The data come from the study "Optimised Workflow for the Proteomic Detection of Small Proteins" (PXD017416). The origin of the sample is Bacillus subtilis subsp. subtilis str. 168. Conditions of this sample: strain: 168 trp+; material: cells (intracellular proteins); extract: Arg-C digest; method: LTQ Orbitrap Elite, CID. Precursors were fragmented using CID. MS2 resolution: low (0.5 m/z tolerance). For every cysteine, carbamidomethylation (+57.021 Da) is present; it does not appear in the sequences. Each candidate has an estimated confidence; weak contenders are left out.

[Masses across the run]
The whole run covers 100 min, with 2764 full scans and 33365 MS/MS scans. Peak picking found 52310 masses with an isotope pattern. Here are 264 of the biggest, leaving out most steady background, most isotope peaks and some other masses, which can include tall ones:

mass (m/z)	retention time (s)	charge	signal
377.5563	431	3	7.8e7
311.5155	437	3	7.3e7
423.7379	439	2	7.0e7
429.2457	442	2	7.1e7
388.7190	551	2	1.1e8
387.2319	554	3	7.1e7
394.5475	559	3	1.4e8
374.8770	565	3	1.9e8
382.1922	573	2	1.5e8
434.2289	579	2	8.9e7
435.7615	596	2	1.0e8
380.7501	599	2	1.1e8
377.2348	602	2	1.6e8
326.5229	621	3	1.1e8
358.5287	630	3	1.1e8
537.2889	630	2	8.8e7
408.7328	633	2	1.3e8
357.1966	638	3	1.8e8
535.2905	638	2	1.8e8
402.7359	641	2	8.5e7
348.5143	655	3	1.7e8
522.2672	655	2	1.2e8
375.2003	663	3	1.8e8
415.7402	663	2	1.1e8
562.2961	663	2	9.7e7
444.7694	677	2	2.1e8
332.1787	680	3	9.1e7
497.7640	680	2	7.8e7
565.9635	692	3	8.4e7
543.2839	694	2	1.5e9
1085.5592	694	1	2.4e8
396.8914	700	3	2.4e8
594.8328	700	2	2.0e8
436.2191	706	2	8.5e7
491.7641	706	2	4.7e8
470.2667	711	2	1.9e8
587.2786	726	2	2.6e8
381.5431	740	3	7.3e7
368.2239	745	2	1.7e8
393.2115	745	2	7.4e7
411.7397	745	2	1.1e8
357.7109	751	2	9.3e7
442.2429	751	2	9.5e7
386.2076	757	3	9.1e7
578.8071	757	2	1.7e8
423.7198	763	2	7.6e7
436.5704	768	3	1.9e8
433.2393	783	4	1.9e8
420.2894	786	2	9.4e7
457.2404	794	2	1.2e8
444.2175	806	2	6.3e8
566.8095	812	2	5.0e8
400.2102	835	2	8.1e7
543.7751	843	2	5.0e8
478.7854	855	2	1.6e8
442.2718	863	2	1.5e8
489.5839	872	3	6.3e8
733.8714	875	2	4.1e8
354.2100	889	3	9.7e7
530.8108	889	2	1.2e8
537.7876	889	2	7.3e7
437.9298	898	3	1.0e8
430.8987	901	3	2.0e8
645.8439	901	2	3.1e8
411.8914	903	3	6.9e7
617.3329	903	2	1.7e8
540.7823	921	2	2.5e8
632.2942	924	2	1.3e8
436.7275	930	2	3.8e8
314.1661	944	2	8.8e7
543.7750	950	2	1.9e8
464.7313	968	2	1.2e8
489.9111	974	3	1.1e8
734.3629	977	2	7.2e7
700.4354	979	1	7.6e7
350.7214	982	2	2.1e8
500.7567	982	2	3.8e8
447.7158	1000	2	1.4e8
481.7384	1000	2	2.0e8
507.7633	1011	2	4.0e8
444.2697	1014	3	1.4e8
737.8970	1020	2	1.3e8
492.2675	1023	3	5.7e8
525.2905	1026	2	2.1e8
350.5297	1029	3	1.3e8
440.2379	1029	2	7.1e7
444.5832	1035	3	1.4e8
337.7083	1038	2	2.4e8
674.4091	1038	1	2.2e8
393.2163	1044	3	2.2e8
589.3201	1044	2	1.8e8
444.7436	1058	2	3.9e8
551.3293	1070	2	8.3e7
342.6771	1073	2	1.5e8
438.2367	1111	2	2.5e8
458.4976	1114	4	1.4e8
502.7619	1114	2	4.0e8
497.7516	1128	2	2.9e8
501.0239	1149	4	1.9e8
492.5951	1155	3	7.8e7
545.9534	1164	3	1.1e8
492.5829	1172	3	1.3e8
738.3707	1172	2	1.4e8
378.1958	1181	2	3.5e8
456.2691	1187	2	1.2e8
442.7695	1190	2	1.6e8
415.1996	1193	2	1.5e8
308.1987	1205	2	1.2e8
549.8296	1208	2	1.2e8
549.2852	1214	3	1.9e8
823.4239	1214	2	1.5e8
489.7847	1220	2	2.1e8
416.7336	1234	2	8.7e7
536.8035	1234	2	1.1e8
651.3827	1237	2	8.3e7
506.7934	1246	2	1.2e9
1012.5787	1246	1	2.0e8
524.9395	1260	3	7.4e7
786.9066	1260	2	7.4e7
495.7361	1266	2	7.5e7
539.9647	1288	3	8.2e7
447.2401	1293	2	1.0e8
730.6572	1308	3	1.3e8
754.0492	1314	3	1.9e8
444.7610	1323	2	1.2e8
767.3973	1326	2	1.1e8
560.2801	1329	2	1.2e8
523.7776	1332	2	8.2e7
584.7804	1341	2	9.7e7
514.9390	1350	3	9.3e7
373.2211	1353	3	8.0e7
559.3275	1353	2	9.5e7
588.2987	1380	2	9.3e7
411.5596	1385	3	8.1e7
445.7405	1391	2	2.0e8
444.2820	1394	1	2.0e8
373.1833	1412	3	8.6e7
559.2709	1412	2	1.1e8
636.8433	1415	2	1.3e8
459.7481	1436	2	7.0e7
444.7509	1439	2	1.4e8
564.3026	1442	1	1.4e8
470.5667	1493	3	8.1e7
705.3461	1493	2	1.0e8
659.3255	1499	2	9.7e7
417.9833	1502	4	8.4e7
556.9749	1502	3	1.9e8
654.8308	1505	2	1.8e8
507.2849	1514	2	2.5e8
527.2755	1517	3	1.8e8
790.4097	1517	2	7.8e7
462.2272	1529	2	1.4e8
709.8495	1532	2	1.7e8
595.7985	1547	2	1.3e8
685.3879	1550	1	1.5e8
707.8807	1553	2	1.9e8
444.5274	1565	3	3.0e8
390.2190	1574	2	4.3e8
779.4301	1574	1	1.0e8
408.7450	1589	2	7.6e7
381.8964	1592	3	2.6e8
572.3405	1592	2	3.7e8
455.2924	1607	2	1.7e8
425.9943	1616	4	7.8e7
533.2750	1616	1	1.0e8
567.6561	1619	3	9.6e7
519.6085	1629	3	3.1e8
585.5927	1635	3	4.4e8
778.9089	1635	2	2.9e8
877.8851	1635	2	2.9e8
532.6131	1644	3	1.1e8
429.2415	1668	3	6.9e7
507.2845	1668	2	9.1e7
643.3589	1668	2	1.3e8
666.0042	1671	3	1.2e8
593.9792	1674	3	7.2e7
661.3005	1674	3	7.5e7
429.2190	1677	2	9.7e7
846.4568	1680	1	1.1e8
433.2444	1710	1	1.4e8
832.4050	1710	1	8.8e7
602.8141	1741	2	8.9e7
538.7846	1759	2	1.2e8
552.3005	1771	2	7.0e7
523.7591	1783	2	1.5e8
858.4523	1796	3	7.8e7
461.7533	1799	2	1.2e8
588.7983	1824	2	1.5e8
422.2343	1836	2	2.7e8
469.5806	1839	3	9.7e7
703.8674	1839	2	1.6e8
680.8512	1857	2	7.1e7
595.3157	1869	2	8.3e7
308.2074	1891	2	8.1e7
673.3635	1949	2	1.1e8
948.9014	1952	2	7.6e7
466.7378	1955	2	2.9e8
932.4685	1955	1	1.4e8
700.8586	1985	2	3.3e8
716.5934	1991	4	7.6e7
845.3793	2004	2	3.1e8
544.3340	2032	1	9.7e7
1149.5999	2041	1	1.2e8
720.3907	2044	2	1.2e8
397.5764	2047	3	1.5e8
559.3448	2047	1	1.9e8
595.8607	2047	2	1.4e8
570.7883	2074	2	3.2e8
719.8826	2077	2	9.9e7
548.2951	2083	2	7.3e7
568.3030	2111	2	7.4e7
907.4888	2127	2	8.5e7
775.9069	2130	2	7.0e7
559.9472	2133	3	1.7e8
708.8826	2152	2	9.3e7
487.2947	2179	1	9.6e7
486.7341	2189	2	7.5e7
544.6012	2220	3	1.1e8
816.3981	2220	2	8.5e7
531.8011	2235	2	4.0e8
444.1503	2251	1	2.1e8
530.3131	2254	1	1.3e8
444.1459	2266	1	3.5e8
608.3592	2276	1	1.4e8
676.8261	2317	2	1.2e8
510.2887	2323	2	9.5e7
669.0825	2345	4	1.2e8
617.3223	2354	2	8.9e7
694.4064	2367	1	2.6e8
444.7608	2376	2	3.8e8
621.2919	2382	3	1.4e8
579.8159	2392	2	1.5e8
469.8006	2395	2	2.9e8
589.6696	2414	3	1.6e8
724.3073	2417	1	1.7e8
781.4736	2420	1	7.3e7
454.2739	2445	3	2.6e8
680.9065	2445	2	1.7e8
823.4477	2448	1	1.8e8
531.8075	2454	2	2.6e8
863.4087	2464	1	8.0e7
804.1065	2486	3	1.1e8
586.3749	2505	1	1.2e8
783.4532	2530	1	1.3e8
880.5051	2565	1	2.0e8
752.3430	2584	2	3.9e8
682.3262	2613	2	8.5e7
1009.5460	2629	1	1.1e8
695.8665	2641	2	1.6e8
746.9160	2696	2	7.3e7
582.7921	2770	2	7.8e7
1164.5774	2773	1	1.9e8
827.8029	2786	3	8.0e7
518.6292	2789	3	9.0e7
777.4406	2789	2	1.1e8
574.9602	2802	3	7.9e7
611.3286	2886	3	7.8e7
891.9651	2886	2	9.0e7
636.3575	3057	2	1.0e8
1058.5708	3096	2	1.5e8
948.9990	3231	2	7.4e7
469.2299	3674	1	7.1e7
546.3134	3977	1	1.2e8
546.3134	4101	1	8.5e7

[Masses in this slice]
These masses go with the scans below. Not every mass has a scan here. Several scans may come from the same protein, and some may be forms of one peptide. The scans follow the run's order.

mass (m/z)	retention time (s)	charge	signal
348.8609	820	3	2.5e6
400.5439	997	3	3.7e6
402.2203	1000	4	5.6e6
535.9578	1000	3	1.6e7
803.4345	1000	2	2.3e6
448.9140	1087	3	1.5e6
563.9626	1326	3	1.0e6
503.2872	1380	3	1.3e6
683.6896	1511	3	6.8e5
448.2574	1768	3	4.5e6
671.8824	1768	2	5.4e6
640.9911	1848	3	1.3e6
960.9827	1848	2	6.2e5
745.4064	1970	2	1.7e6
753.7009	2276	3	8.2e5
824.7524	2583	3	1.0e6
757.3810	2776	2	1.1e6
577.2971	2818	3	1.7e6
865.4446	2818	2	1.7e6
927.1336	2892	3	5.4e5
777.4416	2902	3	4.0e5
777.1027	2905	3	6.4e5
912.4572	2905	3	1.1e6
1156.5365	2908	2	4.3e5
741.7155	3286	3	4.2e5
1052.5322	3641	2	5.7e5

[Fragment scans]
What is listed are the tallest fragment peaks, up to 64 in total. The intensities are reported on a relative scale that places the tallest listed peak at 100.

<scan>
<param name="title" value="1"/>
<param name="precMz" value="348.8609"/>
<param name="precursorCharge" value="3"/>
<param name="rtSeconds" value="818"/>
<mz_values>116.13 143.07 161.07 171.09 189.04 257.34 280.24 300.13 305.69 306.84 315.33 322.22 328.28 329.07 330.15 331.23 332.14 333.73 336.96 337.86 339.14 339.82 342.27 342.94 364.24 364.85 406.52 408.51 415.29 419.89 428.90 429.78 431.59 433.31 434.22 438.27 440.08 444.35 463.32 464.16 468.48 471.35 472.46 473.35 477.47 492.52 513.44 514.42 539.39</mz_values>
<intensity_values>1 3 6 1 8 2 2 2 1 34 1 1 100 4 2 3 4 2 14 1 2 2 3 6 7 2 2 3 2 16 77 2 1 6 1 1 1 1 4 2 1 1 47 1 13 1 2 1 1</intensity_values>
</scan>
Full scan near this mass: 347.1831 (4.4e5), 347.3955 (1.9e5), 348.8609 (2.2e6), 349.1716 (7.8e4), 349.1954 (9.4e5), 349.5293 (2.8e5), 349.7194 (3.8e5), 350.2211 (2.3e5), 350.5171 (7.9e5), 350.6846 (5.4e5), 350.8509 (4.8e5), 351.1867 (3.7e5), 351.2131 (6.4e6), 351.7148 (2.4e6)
Peak labels: 513.44 [y4], 257.34 [y4^2], 306.84 [y5^2 +V], 364.24 [y6^2 +D], 428.90 [y7^2 +E], 472.46 [y8^2 +S], 189.04 [b2 +TS], 433.31 [b4 +ED], 419.89 [y7-H2O^2], 161.07 [a2], 434.22 [b4+i]
Suggested sequence: TSEDVPLKR
P(correct): 99%
From: 1-acyl-sn-glycerol-3-phosphate acyltransferase (plsC, O07584)

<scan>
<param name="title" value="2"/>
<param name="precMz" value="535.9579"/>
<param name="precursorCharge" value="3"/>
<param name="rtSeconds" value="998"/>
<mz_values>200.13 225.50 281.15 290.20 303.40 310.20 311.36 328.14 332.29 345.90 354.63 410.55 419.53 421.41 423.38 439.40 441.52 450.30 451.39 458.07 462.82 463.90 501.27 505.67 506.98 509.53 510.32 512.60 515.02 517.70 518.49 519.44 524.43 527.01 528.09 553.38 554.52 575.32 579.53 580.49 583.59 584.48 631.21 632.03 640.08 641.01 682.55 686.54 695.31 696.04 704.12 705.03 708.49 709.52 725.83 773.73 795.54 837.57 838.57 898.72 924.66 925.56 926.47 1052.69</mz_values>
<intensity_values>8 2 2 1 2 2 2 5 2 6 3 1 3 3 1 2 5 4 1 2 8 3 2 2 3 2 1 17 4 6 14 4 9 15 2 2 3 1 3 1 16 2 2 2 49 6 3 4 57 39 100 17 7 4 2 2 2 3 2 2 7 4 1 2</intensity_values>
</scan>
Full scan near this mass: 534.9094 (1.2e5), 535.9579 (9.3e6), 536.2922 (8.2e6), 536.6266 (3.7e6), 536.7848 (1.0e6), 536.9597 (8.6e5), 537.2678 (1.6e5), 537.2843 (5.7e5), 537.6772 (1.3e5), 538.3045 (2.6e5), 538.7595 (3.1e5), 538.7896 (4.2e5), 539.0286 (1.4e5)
Peak labels: 450.30 [y3 +FKR], 579.53 [y4 +E], 708.49 [y5 +E], 837.57 [y6 +E], 419.53 [y6^2], 924.66 [y7 +S], 462.82 [y7^2], 527.01 [y8^2 +Q], 583.59 [y9^2 +I], 640.08 [y10^2 +L], 704.12 [y11^2 +Q], 512.60 [y12^3 +K], 200.13 [b2 +AK], 328.14 [b3 +Q], 554.52 [b5 +LI], 682.55 [b6 +Q], 310.20 [b3-H2O], 695.31 [y11-H2O^2 or y11-NH3^2], 451.39 [y3+i], 580.49 [y4+i], 709.52 [y5+i], 838.57 [y6+i], 925.56 [y7+i]
Suggested sequence: AKQLIQSEEEFKR
P(correct): 99%
From: Monothiol bacilliredoxin BrxC (brxC, P39914)

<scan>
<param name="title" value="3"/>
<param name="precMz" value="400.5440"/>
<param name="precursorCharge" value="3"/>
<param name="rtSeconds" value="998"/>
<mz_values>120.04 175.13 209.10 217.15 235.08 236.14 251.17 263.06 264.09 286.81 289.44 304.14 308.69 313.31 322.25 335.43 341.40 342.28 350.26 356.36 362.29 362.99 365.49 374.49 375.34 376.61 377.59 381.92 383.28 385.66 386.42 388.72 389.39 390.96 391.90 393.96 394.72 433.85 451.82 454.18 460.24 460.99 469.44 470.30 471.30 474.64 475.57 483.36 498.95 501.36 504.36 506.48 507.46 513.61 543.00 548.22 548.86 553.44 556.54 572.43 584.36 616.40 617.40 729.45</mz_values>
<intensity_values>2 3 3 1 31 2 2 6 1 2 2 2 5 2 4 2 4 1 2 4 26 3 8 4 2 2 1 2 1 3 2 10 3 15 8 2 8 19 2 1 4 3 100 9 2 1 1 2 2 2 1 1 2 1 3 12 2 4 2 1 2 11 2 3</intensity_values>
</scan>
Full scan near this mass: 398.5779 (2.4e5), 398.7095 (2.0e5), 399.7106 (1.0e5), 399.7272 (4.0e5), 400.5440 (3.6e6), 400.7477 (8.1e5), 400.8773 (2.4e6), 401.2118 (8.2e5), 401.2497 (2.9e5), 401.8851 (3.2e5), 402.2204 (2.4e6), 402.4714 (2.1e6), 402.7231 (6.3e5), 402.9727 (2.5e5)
Peak labels: 175.13 [y1 +R], 616.40 [y5], 308.69 [y5^2], 729.45 [y6 +L], 365.49 [y6^2], 433.85 [y7^2 +H], 469.44 [y8^2 +A], 543.00 [y9^2 +F], 362.29 [y9^3], 263.06 [b2 +DF], 584.36 [b5 +AHL], 341.40 [b6^2 +P], 501.36 [y4-H2O], 235.08 [a2], 394.72 [precursor-H2O^3], 617.40 [y5+i]
Suggested sequence: DFAHLPSKER
P(correct): 99%
From: 1-acyl-sn-glycerol-3-phosphate acyltransferase (plsC, O07584)

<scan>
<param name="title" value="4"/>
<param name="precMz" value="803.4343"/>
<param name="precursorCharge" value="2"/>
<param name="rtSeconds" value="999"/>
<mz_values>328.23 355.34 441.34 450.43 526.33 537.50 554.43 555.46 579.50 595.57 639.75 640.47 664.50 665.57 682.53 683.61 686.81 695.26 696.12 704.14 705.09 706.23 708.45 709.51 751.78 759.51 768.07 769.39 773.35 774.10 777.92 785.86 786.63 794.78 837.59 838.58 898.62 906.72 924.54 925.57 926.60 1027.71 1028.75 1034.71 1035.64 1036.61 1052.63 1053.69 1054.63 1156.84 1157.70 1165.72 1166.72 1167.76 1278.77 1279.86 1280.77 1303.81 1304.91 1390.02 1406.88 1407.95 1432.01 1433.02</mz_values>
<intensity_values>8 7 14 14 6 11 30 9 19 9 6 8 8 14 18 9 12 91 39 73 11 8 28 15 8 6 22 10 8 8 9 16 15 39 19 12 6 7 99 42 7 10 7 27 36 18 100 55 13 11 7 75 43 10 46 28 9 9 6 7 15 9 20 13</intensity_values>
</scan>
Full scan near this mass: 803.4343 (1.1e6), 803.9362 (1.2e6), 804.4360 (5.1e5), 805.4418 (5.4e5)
The same neutral mass as scan 2, in a different charge state and at about the same time. The peaks in common include that scan's b5, b6, y3, y4, y5, y6, y7 and y11^2.
Peak labels: 450.43 [y3 +FKR], 579.50 [y4 +E], 708.45 [y5 +E], 837.59 [y6 +E], 924.54 [y7 +S], 1052.63 [y8 +Q], 1165.72 [y9 +I], 1278.77 [y10 +L], 1406.88 [y11 +Q], 704.14 [y11^2], 768.07 [y12^2 +K], 328.23 [b3 +AKQ], 441.34 [b4 +L], 554.43 [b5 +I], 682.53 [b6 +Q], 898.62 [b8 +SE], 1027.71 [b9 +E], 1303.81 [b11 +EF], 906.72 [y7-H2O], 537.50 [b5-NH3], 664.50 [b6-H2O], 665.57 [b6-NH3], 794.78 [precursor-H2O^2], 555.46 [b5+i], 683.61 [b6+i], 709.51 [y5+i], 838.58 [y6+i], 925.57 [y7+i], 1028.75 [b9+i], 1053.69 [y8+i], 1166.72 [y9+i], 1279.86 [y10+i], 1304.91 [b11+i], 1407.95 [y11+i]
Suggested sequence: AKQLIQSEEEFKR
P(correct): 99%
From: Monothiol bacilliredoxin BrxC (brxC, P39914)

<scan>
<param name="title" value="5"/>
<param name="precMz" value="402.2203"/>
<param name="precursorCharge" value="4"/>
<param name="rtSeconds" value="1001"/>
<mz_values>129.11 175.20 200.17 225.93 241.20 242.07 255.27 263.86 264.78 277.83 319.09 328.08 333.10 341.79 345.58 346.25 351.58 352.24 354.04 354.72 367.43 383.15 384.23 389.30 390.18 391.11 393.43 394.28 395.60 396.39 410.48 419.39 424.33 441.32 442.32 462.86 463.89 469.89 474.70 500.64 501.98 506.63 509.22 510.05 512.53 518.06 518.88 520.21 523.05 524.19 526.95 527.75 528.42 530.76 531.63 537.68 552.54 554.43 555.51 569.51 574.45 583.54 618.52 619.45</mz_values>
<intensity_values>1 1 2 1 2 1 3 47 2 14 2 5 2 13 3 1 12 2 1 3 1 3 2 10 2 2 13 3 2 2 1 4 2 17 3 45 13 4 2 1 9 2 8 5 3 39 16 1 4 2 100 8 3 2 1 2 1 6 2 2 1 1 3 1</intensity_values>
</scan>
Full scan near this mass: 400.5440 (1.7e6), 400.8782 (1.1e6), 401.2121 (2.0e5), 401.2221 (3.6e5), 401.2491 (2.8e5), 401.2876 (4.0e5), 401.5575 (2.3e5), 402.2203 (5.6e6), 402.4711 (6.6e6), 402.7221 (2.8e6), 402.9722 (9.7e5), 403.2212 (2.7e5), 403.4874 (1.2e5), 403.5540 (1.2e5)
The same neutral mass as scan 2, in a different charge state and at about the same time. The peaks in common include scan 2's b2, b3, b5, y6^2, y7^2 and y8^2.
Peak labels: 419.39 [y6^2], 462.86 [y7^2 +S], 526.95 [y8^2 +Q], 351.58 [y8^3], 389.30 [y9^3 +I], 200.17 [b2 +AK], 328.08 [b3 +Q], 441.32 [b4 +L], 554.43 [b5 +I], 277.83 [b5^2], 341.79 [b6^2 +Q], 424.33 [b4-NH3], 442.32 [b4+i], 555.51 [b5+i]
Suggested sequence: AKQLIQSEEEFKR
P(correct): 99%
From: Monothiol bacilliredoxin BrxC (brxC, P39914)

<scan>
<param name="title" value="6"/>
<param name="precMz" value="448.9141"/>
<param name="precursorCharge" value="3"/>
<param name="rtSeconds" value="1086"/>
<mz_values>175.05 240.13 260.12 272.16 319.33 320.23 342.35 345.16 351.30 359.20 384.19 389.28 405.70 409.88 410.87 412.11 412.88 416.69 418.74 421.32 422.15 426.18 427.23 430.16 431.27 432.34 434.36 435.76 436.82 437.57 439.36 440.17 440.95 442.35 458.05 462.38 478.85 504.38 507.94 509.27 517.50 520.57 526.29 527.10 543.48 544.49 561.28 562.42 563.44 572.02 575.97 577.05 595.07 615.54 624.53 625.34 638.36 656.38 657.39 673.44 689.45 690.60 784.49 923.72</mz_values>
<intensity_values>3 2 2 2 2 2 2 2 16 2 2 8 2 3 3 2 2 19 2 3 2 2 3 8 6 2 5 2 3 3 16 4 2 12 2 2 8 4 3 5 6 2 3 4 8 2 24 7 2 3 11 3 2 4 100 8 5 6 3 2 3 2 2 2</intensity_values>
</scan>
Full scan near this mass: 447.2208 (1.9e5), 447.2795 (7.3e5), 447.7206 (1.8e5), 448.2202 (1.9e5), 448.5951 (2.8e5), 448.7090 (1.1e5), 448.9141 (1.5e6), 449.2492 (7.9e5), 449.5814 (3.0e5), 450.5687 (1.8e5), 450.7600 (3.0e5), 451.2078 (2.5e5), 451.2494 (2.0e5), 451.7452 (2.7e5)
Peak labels: 175.05 [y1 +R], 389.28 [y3 +TI], 504.38 [y4 +D], 561.28 [y5 +G], 689.45 [y6 +K], 418.74 [y7^2 +F], 462.38 [y8^2 +S], 526.29 [y9^2 +Q], 351.30 [y9^3], 575.97 [y10^2 +V], 624.53 [y11^2 +P], 416.69 [y11^3], 509.27 [b5], 656.38 [b6 +F], 784.49 [b7 +K], 421.32 [b8^2 +G], 478.85 [b9^2 +D], 638.36 [b6-H2O], 562.42 [y5+i], 657.39 [b6+i], 690.60 [y6+i]
Suggested sequence: PPVQSFKGDTIR
P(correct): 99%
From: Surfactin synthase subunit 2 (srfAB, Q04747)

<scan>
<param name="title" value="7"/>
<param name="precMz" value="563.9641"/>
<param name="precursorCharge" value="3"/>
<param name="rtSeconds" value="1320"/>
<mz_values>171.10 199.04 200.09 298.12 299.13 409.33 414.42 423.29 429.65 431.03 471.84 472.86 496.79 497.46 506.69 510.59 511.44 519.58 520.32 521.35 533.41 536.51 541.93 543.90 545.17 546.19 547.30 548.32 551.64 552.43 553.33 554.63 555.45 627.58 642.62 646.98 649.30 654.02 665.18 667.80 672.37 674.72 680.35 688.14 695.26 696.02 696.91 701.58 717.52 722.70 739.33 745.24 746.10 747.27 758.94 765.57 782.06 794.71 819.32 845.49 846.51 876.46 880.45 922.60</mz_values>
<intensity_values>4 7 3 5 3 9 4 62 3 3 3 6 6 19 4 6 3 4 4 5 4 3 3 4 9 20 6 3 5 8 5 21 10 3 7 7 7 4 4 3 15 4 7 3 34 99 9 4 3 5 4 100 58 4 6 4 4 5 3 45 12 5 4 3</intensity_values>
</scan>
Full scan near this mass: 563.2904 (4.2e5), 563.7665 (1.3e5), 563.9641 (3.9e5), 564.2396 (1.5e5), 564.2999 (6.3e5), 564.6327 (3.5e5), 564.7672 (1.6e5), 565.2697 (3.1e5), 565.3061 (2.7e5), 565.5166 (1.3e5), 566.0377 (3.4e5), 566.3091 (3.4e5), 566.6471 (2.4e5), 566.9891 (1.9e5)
Peak labels: 649.30 [y5], 472.86 [y8^2 +VPV], 554.63 [y9^2 +Y], 471.84 [b9^2], 521.35 [b10^2 +V], 545.17 [y9-H2O^2], 423.29 [y7^2 or b8^2], 845.49 [y7 or b8]
Suggested sequence: LVKNAGYVPVTEEDR
P(correct): 98%
From: Surfactin synthase subunit 2 (srfAB, Q04747)

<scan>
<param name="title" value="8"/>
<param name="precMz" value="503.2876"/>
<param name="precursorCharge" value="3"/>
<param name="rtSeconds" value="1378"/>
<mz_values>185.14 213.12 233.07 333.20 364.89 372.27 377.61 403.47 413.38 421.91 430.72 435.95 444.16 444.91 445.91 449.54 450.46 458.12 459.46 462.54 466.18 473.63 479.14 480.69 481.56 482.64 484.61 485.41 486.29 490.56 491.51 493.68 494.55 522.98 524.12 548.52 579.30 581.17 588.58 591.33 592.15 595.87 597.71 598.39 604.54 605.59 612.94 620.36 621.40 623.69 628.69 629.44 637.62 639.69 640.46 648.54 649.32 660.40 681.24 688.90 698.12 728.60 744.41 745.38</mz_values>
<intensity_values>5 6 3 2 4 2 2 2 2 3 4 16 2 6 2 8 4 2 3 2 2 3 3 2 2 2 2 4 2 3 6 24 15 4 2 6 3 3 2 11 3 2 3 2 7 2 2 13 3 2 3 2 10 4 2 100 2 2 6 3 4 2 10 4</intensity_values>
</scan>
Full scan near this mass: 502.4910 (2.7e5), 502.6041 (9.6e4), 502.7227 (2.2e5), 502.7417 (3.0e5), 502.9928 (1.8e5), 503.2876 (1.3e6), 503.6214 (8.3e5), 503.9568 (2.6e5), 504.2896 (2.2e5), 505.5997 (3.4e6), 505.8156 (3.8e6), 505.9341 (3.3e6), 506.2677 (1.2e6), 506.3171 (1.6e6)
Peak labels: 620.36 [y6], 648.54 [y12^2], 213.12 [b2 +LV], 413.38 [b4 +TV], 637.62 [b12^2], 660.40 [b6-H2O], 435.95 [b8-H2O^2], 185.14 [a2], 621.40 [y6+i]
Suggested sequence: LVTVHQPISAEVKS
P(correct): 99%
From: Urease subunit gamma (ureA, P75030)

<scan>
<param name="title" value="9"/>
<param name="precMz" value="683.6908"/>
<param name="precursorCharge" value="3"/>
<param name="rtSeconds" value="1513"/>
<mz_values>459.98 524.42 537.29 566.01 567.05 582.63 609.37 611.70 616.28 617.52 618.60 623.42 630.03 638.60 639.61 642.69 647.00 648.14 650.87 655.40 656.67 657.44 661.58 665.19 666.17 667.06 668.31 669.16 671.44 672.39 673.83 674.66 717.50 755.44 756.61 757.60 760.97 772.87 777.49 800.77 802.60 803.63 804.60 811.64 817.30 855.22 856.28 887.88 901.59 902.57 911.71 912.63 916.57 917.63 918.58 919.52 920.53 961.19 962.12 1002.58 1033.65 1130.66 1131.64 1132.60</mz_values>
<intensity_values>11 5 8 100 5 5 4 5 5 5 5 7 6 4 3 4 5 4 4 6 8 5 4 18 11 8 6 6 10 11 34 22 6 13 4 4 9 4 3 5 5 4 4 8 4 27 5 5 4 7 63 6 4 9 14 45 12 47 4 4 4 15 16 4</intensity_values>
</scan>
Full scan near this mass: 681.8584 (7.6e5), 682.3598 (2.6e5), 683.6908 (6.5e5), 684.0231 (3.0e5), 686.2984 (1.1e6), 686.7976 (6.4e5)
Peak labels: 537.29 [y4], 755.44 [y6 +AF], 918.58 [y7 +Y], 459.98 [y7^2], 1033.65 [y8 +D], 1130.66 [y9 +P], 566.01 [y9^2], 623.42 [y10^2 +D], 760.97 [y13^2 +STS], 811.64 [y14^2 +T], 855.22 [y15^2 +S], 911.71 [y16^2 +I], 961.19 [y17^2 +V], 919.52 [b9], 1131.64 [b11 +PD], 756.61 [y6+i], 920.53 [b9+i], 1132.60 [b11+i]
Suggested sequence: KVISTSTSDPDYAFYVKK
P(correct): 99%
From: Anti-sigma-G factor Gin (csfB, P37534)

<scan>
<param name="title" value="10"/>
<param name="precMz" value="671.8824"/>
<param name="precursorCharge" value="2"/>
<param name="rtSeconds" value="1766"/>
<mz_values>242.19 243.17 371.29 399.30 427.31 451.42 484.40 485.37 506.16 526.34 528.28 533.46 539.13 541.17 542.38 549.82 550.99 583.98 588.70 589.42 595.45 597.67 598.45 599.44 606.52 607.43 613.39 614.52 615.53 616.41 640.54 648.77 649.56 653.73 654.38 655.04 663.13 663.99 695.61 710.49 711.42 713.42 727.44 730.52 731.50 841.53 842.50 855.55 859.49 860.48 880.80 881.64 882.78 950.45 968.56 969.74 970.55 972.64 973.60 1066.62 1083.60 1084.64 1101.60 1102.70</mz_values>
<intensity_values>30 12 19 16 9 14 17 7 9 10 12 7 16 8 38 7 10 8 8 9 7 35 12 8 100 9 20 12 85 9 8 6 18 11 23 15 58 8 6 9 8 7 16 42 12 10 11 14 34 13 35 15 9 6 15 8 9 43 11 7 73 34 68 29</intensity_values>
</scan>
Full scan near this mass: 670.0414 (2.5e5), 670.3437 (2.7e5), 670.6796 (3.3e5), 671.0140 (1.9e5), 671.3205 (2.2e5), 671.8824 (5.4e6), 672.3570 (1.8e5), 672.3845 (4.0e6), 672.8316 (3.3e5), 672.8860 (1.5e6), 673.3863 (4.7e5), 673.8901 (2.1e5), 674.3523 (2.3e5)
Peak labels: 616.41 [y5], 730.52 [y6 +N], 859.49 [y7 +E], 972.64 [y8 +L], 1101.60 [y9 +E], 615.53 [y10^2 +K], 242.19 [b2 +IK], 371.29 [b3 +E], 484.40 [b4 +L], 613.39 [b5 +E], 727.44 [b6 +N], 855.55 [b7 +K], 968.56 [b8 +L], 1083.60 [b9 +D], 713.42 [y6-NH3], 842.50 [y7-NH3], 595.45 [b5-H2O], 710.49 [b6-NH3], 1066.62 [b9-NH3], 542.38 [b9^2 or y9-H2O^2], 606.52 [b10^2 or y10-H2O^2], 663.13 [precursor-H2O^2], 485.37 [b4+i], 731.50 [y6+i], 860.48 [y7+i], 969.74 [b8+i], 973.60 [y8+i], 1084.64 [b9+i], 1102.70 [y9+i]
Suggested sequence: IKELENKLDQL
P(correct): 99%
From: 1-acyl-sn-glycerol-3-phosphate acyltransferase (plsC, O07584)

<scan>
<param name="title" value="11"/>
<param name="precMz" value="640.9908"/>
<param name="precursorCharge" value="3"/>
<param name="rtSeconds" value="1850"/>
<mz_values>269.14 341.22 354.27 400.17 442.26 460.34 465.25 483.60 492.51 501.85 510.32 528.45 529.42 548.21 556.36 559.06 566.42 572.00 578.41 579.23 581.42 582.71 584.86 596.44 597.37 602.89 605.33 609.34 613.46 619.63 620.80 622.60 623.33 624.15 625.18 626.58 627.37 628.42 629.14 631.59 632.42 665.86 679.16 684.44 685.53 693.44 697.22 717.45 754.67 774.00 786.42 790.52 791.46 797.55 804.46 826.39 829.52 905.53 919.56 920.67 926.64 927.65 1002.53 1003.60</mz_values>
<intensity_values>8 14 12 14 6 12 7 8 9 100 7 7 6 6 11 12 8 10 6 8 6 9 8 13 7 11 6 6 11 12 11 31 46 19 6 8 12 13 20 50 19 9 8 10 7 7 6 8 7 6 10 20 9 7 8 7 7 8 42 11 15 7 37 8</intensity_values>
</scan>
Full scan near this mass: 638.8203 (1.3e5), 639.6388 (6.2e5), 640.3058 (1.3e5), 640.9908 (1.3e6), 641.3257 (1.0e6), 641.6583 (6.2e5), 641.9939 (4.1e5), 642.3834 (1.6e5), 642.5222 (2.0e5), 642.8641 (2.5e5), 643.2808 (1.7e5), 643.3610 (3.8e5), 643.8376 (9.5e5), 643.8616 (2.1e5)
Against scan 9, this peptide measures about 128.10 Da lighter. Recurring here: scan 9's b9. Moved by the same mass, divided by the ion's charge: scan 9's y6 to 627.37 (y5 here), y7 to 790.52 (y6 here), y8 to 905.53 (y7 here), y9 to 1002.53 (y8 here), y9^2 to 501.85 (y8^2 here).
Peak labels: 556.36 [y4], 627.37 [y5 +A], 790.52 [y6 +Y], 905.53 [y7 +D], 1002.53 [y8 +P], 501.85 [y8^2], 602.89 [y10^2 +SD], 341.22 [b3 +KVI], 717.45 [b7], 804.46 [b8 +S], 919.56 [b9 +D], 460.34 [b9^2], 566.42 [b11^2 +PD], 609.34 [y5-H2O], 829.52 [b15-H2O^2], 791.46 [y6+i], 920.67 [b9+i], 1003.60 [y8+i]
Suggested sequence: KVISTSTSDPDYAFYVK
P(correct): 99%
From: Anti-sigma-G factor Gin (csfB, P37534)

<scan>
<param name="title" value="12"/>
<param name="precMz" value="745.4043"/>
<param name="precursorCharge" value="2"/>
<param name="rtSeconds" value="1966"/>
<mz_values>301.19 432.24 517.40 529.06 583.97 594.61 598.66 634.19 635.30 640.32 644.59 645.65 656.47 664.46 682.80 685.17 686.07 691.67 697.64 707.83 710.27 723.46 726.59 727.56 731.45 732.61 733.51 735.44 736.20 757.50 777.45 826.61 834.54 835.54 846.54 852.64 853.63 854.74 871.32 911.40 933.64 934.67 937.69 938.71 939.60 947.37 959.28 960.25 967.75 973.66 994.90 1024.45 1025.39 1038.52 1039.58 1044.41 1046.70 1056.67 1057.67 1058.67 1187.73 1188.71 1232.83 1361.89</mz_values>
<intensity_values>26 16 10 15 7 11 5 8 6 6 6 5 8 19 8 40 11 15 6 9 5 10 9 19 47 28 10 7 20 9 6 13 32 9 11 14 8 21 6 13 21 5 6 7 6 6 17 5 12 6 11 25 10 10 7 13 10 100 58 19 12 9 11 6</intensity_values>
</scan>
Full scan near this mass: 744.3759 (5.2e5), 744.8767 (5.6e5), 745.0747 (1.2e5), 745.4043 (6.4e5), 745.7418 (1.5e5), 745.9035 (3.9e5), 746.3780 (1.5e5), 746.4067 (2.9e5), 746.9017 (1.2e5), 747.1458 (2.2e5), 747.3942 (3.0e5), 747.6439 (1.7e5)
Peak labels: 517.40 [y5], 664.46 [y6 +F], 777.45 [y7 +I], 834.54 [y8 +G], 933.64 [y9 +V], 1046.70 [y10 +I], 1232.83 [y12 +GE], 1361.89 [y13 +E], 656.47 [b6], 826.61 [b8 +GI], 973.66 [b9 +F], 835.54 [y8+i], 934.67 [y9+i]
Suggested sequence: KEGEIVGIFPSGTR
P(correct): 90%
From: 1-acyl-sn-glycerol-3-phosphate acyltransferase (plsC, O07584)

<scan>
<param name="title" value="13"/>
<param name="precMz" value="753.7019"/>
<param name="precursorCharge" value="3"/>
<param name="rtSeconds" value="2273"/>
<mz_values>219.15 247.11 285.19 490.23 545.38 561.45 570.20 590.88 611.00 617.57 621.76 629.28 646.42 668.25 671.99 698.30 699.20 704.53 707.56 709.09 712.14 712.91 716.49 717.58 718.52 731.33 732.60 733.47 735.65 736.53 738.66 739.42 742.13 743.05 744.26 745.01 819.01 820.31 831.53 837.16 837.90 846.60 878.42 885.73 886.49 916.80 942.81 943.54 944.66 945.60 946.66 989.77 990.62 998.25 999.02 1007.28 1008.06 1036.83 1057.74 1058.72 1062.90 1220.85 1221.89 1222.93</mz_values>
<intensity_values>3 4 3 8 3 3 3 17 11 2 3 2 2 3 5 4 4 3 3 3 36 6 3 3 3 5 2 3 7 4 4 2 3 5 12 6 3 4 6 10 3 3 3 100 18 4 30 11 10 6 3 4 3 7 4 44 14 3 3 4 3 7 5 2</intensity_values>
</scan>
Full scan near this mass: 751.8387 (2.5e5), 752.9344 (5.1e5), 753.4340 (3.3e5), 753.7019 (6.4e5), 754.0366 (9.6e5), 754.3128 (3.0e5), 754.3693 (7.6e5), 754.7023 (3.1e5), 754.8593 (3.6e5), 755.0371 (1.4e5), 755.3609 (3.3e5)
Peak labels: 545.38 [y5], 646.42 [y6 +T], 712.14 [y13^2], 837.16 [y15^2 +YS], 885.73 [y16^2 +P], 590.88 [y16^3], 942.81 [y17^2 +N], 1007.28 [y18^2 +E], 247.11 [b2 +FV], 490.23 [b4 +EN], 820.31 [b7-NH3], 219.15 [a2]
Suggested sequence: FVENPYSPGSLMYKTGDVVR
P(correct): 90%
From: Surfactin synthase subunit 2 (srfAB, Q04747)

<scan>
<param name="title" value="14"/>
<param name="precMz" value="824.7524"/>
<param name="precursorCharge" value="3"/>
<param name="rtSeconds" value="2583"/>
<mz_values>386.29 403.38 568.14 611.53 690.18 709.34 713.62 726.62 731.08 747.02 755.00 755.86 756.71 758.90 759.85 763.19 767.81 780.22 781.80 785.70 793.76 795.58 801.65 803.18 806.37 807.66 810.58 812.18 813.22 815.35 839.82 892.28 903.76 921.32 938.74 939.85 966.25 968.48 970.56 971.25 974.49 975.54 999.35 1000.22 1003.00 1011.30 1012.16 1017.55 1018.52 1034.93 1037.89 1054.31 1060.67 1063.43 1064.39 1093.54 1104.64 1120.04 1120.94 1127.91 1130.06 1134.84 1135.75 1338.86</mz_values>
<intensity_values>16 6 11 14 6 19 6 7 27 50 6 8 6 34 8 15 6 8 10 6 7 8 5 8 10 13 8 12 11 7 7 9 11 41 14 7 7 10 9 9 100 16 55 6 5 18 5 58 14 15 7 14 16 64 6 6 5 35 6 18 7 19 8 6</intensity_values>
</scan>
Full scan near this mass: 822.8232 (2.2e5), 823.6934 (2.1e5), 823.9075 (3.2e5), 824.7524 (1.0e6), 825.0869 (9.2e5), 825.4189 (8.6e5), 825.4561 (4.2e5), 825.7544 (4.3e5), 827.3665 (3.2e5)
Peak labels: 611.53 [y5], 726.62 [y6 +D], 938.74 [y8 +IV], 1037.89 [y9 +V], 1134.84 [y10 +P], 568.14 [y10^2], 713.62 [y12^2 +YQ], 839.82 [y14^2 +DH], 921.32 [y15^2 +Y], 970.56 [y16^2 +V], 999.35 [y17^2 +G], 1034.93 [y18^2 +A], 1063.43 [y19^2 +G], 1120.04 [y20^2 +L], 747.02 [y20^3], 795.58 [b8], 1338.86 [b12], 807.66 [y7-H2O], 1054.31 [y19-H2O^2], 758.90 [b14-H2O^2], 939.85 [y8+i], 1135.75 [y10+i]
Suggested sequence: SFLGAGVYDHYQPVIVDHVISR
P(correct): 99%
From: Probable glycine dehydrogenase (decarboxylating) subunit 1 (gcvPA, P54376)

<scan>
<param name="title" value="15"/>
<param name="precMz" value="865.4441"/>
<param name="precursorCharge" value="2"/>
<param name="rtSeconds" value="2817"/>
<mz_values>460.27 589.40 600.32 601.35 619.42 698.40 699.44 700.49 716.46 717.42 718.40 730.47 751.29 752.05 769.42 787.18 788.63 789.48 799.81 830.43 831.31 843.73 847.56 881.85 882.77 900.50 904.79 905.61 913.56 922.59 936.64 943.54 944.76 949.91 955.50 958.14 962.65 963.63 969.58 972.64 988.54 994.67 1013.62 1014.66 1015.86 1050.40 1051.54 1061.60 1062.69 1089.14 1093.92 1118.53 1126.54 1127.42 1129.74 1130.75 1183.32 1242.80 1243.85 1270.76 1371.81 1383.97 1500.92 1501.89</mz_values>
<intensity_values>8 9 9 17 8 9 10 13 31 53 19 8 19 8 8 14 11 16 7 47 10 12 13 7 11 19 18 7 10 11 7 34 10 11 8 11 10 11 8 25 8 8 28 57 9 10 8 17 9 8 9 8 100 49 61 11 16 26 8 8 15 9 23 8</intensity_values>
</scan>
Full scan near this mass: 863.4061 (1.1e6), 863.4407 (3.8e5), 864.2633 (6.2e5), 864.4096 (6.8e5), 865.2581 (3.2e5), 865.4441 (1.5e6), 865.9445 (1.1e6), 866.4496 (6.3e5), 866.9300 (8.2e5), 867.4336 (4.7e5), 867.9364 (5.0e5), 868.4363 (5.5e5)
Peak labels: 460.27 [y4], 589.40 [y5 +E], 717.42 [y6 +Q], 830.43 [y7 +I], 943.54 [y8 +L], 1014.66 [y9 +A], 1129.74 [y10 +D], 1242.80 [y11 +I], 1371.81 [y12 +E], 1500.92 [y13 +E], 601.35 [b5], 716.46 [b6 +D], 900.50 [b8 +AL], 1013.62 [b9 +I], 1270.76 [b11 +QE], 700.49 [y6-NH3], 698.40 [b6-H2O], 769.42 [b7-H2O], 699.44 [y6-H2O or b6-NH3], 718.40 [y6+i], 831.31 [y7+i], 1015.86 [y9+i], 1130.75 [y10+i], 1243.85 [y11+i], 1501.89 [y13+i]
Suggested sequence: TKEEIDALIQELGDR
P(correct): 99%
From: Probable glycine dehydrogenase (decarboxylating) subunit 1 (gcvPA, P54376)

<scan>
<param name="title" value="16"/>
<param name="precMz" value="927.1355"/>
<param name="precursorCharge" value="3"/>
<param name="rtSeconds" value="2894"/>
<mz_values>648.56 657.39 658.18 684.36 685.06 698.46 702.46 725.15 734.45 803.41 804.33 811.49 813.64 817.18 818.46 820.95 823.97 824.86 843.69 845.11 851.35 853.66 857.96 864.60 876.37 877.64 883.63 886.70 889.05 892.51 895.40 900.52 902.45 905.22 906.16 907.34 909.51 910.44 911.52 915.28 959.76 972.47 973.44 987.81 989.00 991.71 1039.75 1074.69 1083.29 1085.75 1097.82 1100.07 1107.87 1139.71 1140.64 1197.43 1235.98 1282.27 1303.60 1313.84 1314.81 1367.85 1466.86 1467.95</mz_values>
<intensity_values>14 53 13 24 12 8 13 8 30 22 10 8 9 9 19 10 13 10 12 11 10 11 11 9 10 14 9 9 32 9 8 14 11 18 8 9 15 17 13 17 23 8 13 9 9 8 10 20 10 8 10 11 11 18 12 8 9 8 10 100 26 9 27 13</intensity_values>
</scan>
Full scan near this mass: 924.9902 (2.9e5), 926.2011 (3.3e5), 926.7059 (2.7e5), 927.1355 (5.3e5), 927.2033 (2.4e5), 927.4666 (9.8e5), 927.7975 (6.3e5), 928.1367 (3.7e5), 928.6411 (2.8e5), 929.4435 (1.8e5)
Peak labels: 702.46 [y6], 803.41 [y7 +T], 959.76 [y9 +GV], 1074.69 [y10 +D], 1313.84 [y13 +PAA], 657.39 [y13^2], 1139.71 [b10], 1367.85 [b12 +VE], 1466.86 [b13 +V], 853.66 [b16^2 +PAA], 1039.75 [b20^2], 725.15 [b13-H2O^2], 804.33 [y7+i], 1140.64 [b10+i], 1314.81 [y13+i], 1467.95 [b13+i]
Suggested sequence: TYAKGQYIDVVEVPAADGVTDLDALR
P(correct): 90%
From: Probable glycine dehydrogenase (decarboxylating) subunit 1 (gcvPA, P54376)

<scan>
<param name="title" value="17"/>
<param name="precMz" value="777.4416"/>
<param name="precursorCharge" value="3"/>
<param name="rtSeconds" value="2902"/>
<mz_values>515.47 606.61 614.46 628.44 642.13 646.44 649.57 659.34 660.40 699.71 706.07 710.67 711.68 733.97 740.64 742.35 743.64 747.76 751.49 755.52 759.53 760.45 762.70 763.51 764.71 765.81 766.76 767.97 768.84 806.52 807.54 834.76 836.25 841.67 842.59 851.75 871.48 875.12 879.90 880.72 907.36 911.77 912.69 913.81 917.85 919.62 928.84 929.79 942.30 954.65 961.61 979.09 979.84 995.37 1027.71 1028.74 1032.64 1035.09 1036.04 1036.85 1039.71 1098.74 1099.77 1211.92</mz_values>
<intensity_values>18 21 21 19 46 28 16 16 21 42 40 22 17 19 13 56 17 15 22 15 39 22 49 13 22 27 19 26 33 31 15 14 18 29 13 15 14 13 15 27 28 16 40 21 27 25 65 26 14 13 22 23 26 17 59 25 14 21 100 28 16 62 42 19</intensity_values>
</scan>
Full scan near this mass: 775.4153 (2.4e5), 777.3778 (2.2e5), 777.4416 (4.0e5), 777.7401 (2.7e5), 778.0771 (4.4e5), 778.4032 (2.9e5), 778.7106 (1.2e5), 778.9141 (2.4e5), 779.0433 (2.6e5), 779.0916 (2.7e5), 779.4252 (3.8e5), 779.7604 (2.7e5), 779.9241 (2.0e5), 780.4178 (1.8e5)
Peak labels: 659.34 [y7], 806.52 [y8 +F], 919.62 [y9 +I], 1032.64 [y10 +L], 928.84 [y17^2], 979.09 [y18^2 +T], 1036.04 [y19^2 +L], 649.57 [b11^2], 706.07 [b12^2 +L], 762.70 [b13^2 +I], 836.25 [b14^2 +F], 907.36 [b16^2 +AA], 807.54 [y8+i]
Suggested sequence: MKLTPVEQEKLLIFAAGELAK with an M+1 precursor
P(correct): 99%
From: Urease subunit gamma (ureA, P75030)

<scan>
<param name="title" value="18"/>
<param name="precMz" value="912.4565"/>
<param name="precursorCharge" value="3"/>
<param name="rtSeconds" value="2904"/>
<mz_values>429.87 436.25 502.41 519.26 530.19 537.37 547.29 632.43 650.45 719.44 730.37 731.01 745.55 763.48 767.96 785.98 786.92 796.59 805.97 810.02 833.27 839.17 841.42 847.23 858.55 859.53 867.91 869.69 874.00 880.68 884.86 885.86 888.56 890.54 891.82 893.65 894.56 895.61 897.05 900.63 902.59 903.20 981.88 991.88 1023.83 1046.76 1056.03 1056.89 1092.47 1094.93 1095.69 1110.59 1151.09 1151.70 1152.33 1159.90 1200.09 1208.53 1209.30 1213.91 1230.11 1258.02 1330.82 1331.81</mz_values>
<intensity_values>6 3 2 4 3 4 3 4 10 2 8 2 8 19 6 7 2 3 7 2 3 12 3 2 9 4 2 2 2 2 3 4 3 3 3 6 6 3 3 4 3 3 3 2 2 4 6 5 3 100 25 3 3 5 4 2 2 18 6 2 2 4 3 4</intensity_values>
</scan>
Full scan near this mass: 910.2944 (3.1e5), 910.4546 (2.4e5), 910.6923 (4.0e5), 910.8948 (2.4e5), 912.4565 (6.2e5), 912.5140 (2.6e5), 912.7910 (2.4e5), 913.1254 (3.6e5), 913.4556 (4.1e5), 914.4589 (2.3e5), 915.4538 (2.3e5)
Peak labels: 858.55 [y7], 1046.76 [y17^2], 1094.93 [y18^2 +P], 1151.70 [y19^2 +L], 1208.53 [y20^2 +N], 839.17 [y21^3 +V], 547.29 [b5], 859.53 [y7+i]
Suggested sequence: GYVNLPELTEKQ[Deamidated]FLEDPFRPGER
P(correct): 45%
Alternatives: GYVNLPELTEKQFLEDPFRPGER with an M+1 precursor [30%]; GYVN[Deamidated]LPELTEKQFLEDPFRPGER [20%]
From: Surfactin synthase subunit 2 (srfAB, Q04747)

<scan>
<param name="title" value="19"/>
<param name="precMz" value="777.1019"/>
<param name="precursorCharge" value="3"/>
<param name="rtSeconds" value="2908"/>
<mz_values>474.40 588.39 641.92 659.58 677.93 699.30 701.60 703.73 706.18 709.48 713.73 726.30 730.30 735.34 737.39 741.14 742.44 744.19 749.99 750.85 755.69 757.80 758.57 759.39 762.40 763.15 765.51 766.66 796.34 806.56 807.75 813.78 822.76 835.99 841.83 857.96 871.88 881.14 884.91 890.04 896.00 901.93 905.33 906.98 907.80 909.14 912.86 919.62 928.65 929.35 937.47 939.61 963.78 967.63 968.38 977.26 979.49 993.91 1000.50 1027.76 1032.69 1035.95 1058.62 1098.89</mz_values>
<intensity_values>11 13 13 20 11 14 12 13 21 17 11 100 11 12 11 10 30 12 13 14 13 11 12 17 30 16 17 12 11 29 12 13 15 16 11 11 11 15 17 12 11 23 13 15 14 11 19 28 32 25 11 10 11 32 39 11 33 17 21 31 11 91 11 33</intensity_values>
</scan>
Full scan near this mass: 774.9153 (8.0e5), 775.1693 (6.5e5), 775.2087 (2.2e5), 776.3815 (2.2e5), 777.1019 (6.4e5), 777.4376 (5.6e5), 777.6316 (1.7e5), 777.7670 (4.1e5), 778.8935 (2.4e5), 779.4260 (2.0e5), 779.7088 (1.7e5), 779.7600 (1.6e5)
Peak labels: 588.39 [y6], 659.58 [y7 +A], 806.56 [y8 +F], 919.62 [y9 +I], 1032.69 [y10 +L], 928.65 [y17^2], 979.49 [y18^2 +T], 1035.95 [y19^2 +L], 474.40 [b4], 706.18 [b12^2], 762.40 [b13^2 +I], 835.99 [b14^2 +F], 807.75 [y8+i]
Suggested sequence: MKLTPVEQEKLLIFAAGELAK
P(correct): 99%
From: Urease subunit gamma (ureA, P75030)

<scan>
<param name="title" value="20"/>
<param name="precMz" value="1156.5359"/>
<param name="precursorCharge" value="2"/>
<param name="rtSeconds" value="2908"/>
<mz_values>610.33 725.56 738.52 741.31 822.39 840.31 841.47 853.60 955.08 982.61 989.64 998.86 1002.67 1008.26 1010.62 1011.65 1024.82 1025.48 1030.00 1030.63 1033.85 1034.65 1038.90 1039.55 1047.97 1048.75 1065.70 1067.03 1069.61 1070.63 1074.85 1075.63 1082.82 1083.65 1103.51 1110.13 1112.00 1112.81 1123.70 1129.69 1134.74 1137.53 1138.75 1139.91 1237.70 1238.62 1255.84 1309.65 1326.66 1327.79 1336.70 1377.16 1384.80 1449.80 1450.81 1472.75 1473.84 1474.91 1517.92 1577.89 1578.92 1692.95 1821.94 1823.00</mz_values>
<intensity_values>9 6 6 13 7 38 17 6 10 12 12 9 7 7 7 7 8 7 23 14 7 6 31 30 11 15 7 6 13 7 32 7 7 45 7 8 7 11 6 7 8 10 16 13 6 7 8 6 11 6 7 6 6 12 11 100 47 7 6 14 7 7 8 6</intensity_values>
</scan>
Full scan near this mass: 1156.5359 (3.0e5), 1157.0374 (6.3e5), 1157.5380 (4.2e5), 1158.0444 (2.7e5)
Peak labels: 1472.75 [y15], 741.31 [b6], 840.31 [b7 +V], 1137.53 [b10 +PAE], 1336.70 [b12 +KA], 1449.80 [b13 +L], 1577.89 [b14 +Q], 1692.95 [b15 +D], 1821.94 [b16 +E], 955.08 [b17^2 +S], 1047.97 [b19^2 +SV], 1083.65 [b20^2 +A], 1030.63 [y11-NH3], 822.39 [b7-H2O], 989.64 [b18-H2O^2], 1237.70 [a11], 841.47 [b7+i], 1450.81 [b13+i], 1473.84 [y15+i], 1578.92 [b14+i], 1823.00 [b16+i]
Suggested sequence: DLGYEYVPAEKALQDESSVAGA
P(correct): 99%
From: Alanine dehydrogenase (ald, Q08352)

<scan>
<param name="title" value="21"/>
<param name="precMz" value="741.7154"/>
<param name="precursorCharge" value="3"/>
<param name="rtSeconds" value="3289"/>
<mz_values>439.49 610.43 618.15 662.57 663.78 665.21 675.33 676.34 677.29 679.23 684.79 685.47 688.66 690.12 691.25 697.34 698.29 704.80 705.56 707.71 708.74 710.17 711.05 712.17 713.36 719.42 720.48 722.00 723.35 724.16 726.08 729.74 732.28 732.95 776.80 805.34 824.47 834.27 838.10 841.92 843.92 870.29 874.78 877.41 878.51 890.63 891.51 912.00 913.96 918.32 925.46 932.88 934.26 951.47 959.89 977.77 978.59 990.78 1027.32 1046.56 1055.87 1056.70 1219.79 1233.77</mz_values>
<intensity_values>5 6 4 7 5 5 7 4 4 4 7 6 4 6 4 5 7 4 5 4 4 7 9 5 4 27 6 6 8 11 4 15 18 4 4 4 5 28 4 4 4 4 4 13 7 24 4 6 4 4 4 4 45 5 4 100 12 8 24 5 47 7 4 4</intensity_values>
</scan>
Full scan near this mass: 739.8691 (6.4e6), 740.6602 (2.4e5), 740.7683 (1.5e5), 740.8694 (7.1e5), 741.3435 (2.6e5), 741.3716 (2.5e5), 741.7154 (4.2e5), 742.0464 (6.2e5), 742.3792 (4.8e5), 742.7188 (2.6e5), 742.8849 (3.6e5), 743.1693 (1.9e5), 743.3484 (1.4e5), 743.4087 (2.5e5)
Peak labels: 877.41 [y7], 662.57 [y11^2], 834.27 [y14^2 +DDL], 890.63 [y15^2 +I], 934.26 [y16^2 +S], 977.77 [y17^2 +S], 1027.32 [y18^2 +V], 1055.87 [y19^2 +G], 878.51 [y7+i]
Suggested sequence: IGVSSIDDLFADIPENVKYK
P(correct): 99%
From: Probable glycine dehydrogenase (decarboxylating) subunit 1 (gcvPA, P54376)

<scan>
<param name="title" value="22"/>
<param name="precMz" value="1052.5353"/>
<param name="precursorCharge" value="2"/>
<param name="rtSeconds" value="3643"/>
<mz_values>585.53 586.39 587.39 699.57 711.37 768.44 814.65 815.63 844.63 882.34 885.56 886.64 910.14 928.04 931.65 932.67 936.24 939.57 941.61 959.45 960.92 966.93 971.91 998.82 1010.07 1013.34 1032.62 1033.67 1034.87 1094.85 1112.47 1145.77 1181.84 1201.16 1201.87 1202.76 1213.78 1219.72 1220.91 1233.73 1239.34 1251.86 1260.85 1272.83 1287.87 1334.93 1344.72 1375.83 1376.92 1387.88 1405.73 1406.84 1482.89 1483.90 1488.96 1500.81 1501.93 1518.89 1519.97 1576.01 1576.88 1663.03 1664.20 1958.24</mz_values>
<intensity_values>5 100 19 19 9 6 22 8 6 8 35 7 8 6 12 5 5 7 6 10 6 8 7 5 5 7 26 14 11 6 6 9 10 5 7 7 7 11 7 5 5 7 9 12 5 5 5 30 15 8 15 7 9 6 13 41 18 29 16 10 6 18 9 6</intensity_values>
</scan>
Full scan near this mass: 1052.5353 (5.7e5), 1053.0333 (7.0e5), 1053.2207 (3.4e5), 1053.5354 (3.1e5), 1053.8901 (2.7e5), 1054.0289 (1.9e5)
Peak labels: 586.39 [y5], 699.57 [y6 +I], 814.65 [y7 +D], 885.56 [y8 +A], 1032.62 [y9 +F], 1145.77 [y10 +L], 1260.85 [y11 +D], 1375.83 [y12 +D], 1488.96 [y13 +I], 1576.01 [y14 +S], 1663.03 [y15 +S], 910.14 [y17^2 +GV], 966.93 [y18^2 +I], 844.63 [b9], 959.45 [b10 +D], 1219.72 [b12 +LF], 1405.73 [b14 +AD], 1518.89 [b15 +I], 1958.24 [b19], 711.37 [b8-H2O], 941.61 [b10-H2O], 1201.87 [b12-H2O], 1272.83 [b13-H2O], 1387.88 [b14-H2O], 1500.81 [b15-H2O], 931.65 [a10], 587.39 [y5+i], 815.63 [y7+i], 886.64 [y8+i], 1033.67 [y9+i], 1202.76 [b12-H2O+i], 1220.91 [b12+i], 1376.92 [y12+i], 1406.84 [b14+i], 1501.93 [b15-H2O+i], 1519.97 [b15+i], 1576.88 [y14+i], 1664.20 [y15+i]
Suggested sequence: ATIGVSSIDDLFADIPENVK
P(correct): 99%
From: Probable glycine dehydrogenase (decarboxylating) subunit 1 (gcvPA, P54376)

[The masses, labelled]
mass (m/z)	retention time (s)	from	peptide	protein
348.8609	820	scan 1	TSEDVPLKR	plsC
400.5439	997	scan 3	DFAHLPSKER	plsC
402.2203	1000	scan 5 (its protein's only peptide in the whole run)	AKQLIQSEEEFKR	brxC (rests on one peptide)
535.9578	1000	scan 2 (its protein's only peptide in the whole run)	AKQLIQSEEEFKR	brxC (rests on one peptide)
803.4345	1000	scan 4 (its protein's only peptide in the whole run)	AKQLIQSEEEFKR	brxC (rests on one peptide)
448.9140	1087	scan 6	PPVQSFKGDTIR	srfAB
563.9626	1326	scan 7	LVKNAGYVPVTEEDR	srfAB
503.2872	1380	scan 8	LVTVHQPISAEVKS	ureA
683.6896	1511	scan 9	KVISTSTSDPDYAFYVKK	csfB
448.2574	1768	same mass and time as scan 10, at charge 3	IKELENKLDQL	plsC
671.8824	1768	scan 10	IKELENKLDQL	plsC
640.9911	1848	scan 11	KVISTSTSDPDYAFYVK	csfB
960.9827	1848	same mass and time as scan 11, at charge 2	KVISTSTSDPDYAFYVK	csfB
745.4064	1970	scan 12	KEGEIVGIFPSGTR	plsC
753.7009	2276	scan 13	FVENPYSPGSLMYKTGDVVR	srfAB
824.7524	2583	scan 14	SFLGAGVYDHYQPVIVDHVISR	gcvPA
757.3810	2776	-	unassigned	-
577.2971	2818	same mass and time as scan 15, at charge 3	TKEEIDALIQELGDR	gcvPA
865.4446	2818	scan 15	TKEEIDALIQELGDR	gcvPA
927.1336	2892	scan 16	TYAKGQYIDVVEVPAADGVTDLDALR	gcvPA
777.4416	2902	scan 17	MKLTPVEQEKLLIFAAGELAK with an M+1 precursor	ureA
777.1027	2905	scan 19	MKLTPVEQEKLLIFAAGELAK	ureA
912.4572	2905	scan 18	GYVNLPELTEKQ[Deamidated]FLEDPFRPGER (uncertain)	srfAB
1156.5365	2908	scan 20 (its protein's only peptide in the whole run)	DLGYEYVPAEKALQDESSVAGA	ald (rests on one peptide)
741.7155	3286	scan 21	IGVSSIDDLFADIPENVKYK	gcvPA
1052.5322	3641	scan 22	ATIGVSSIDDLFADIPENVK	gcvPA

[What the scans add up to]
- Scans 1, 3, 10 and 12: 4 peptides of 1-acyl-sn-glycerol-3-phosphate acyltransferase (plsC, O07584). These scans cover residues 101-123, 168-177 and 189-199 of its 199 residues.
- Scans 6, 7, 13 and 18: 4 peptides of Surfactin synthase subunit 2 (srfAB, Q04747). These scans cover residues 634-648, 813-835, 1865-1884 and 2296-2307 of its 3583 residues.
- Scans 8, 17 and 19: 2 peptides of Urease subunit gamma (ureA, P75030). These scans cover residues 1-21 and 92-105 of its 105 residues.
- Scans 9 and 11: 2 peptides of Anti-sigma-G factor Gin (csfB, P37534). These scans cover residues 36-53 of its 64 residues.
- Scans 14, 15, 16, 21 and 22: 5 peptides of Probable glycine dehydrogenase (decarboxylating) subunit 1 (gcvPA, P54376). These scans cover residues 18-39, 72-93, 174-199 and 432-446 of its 448 residues.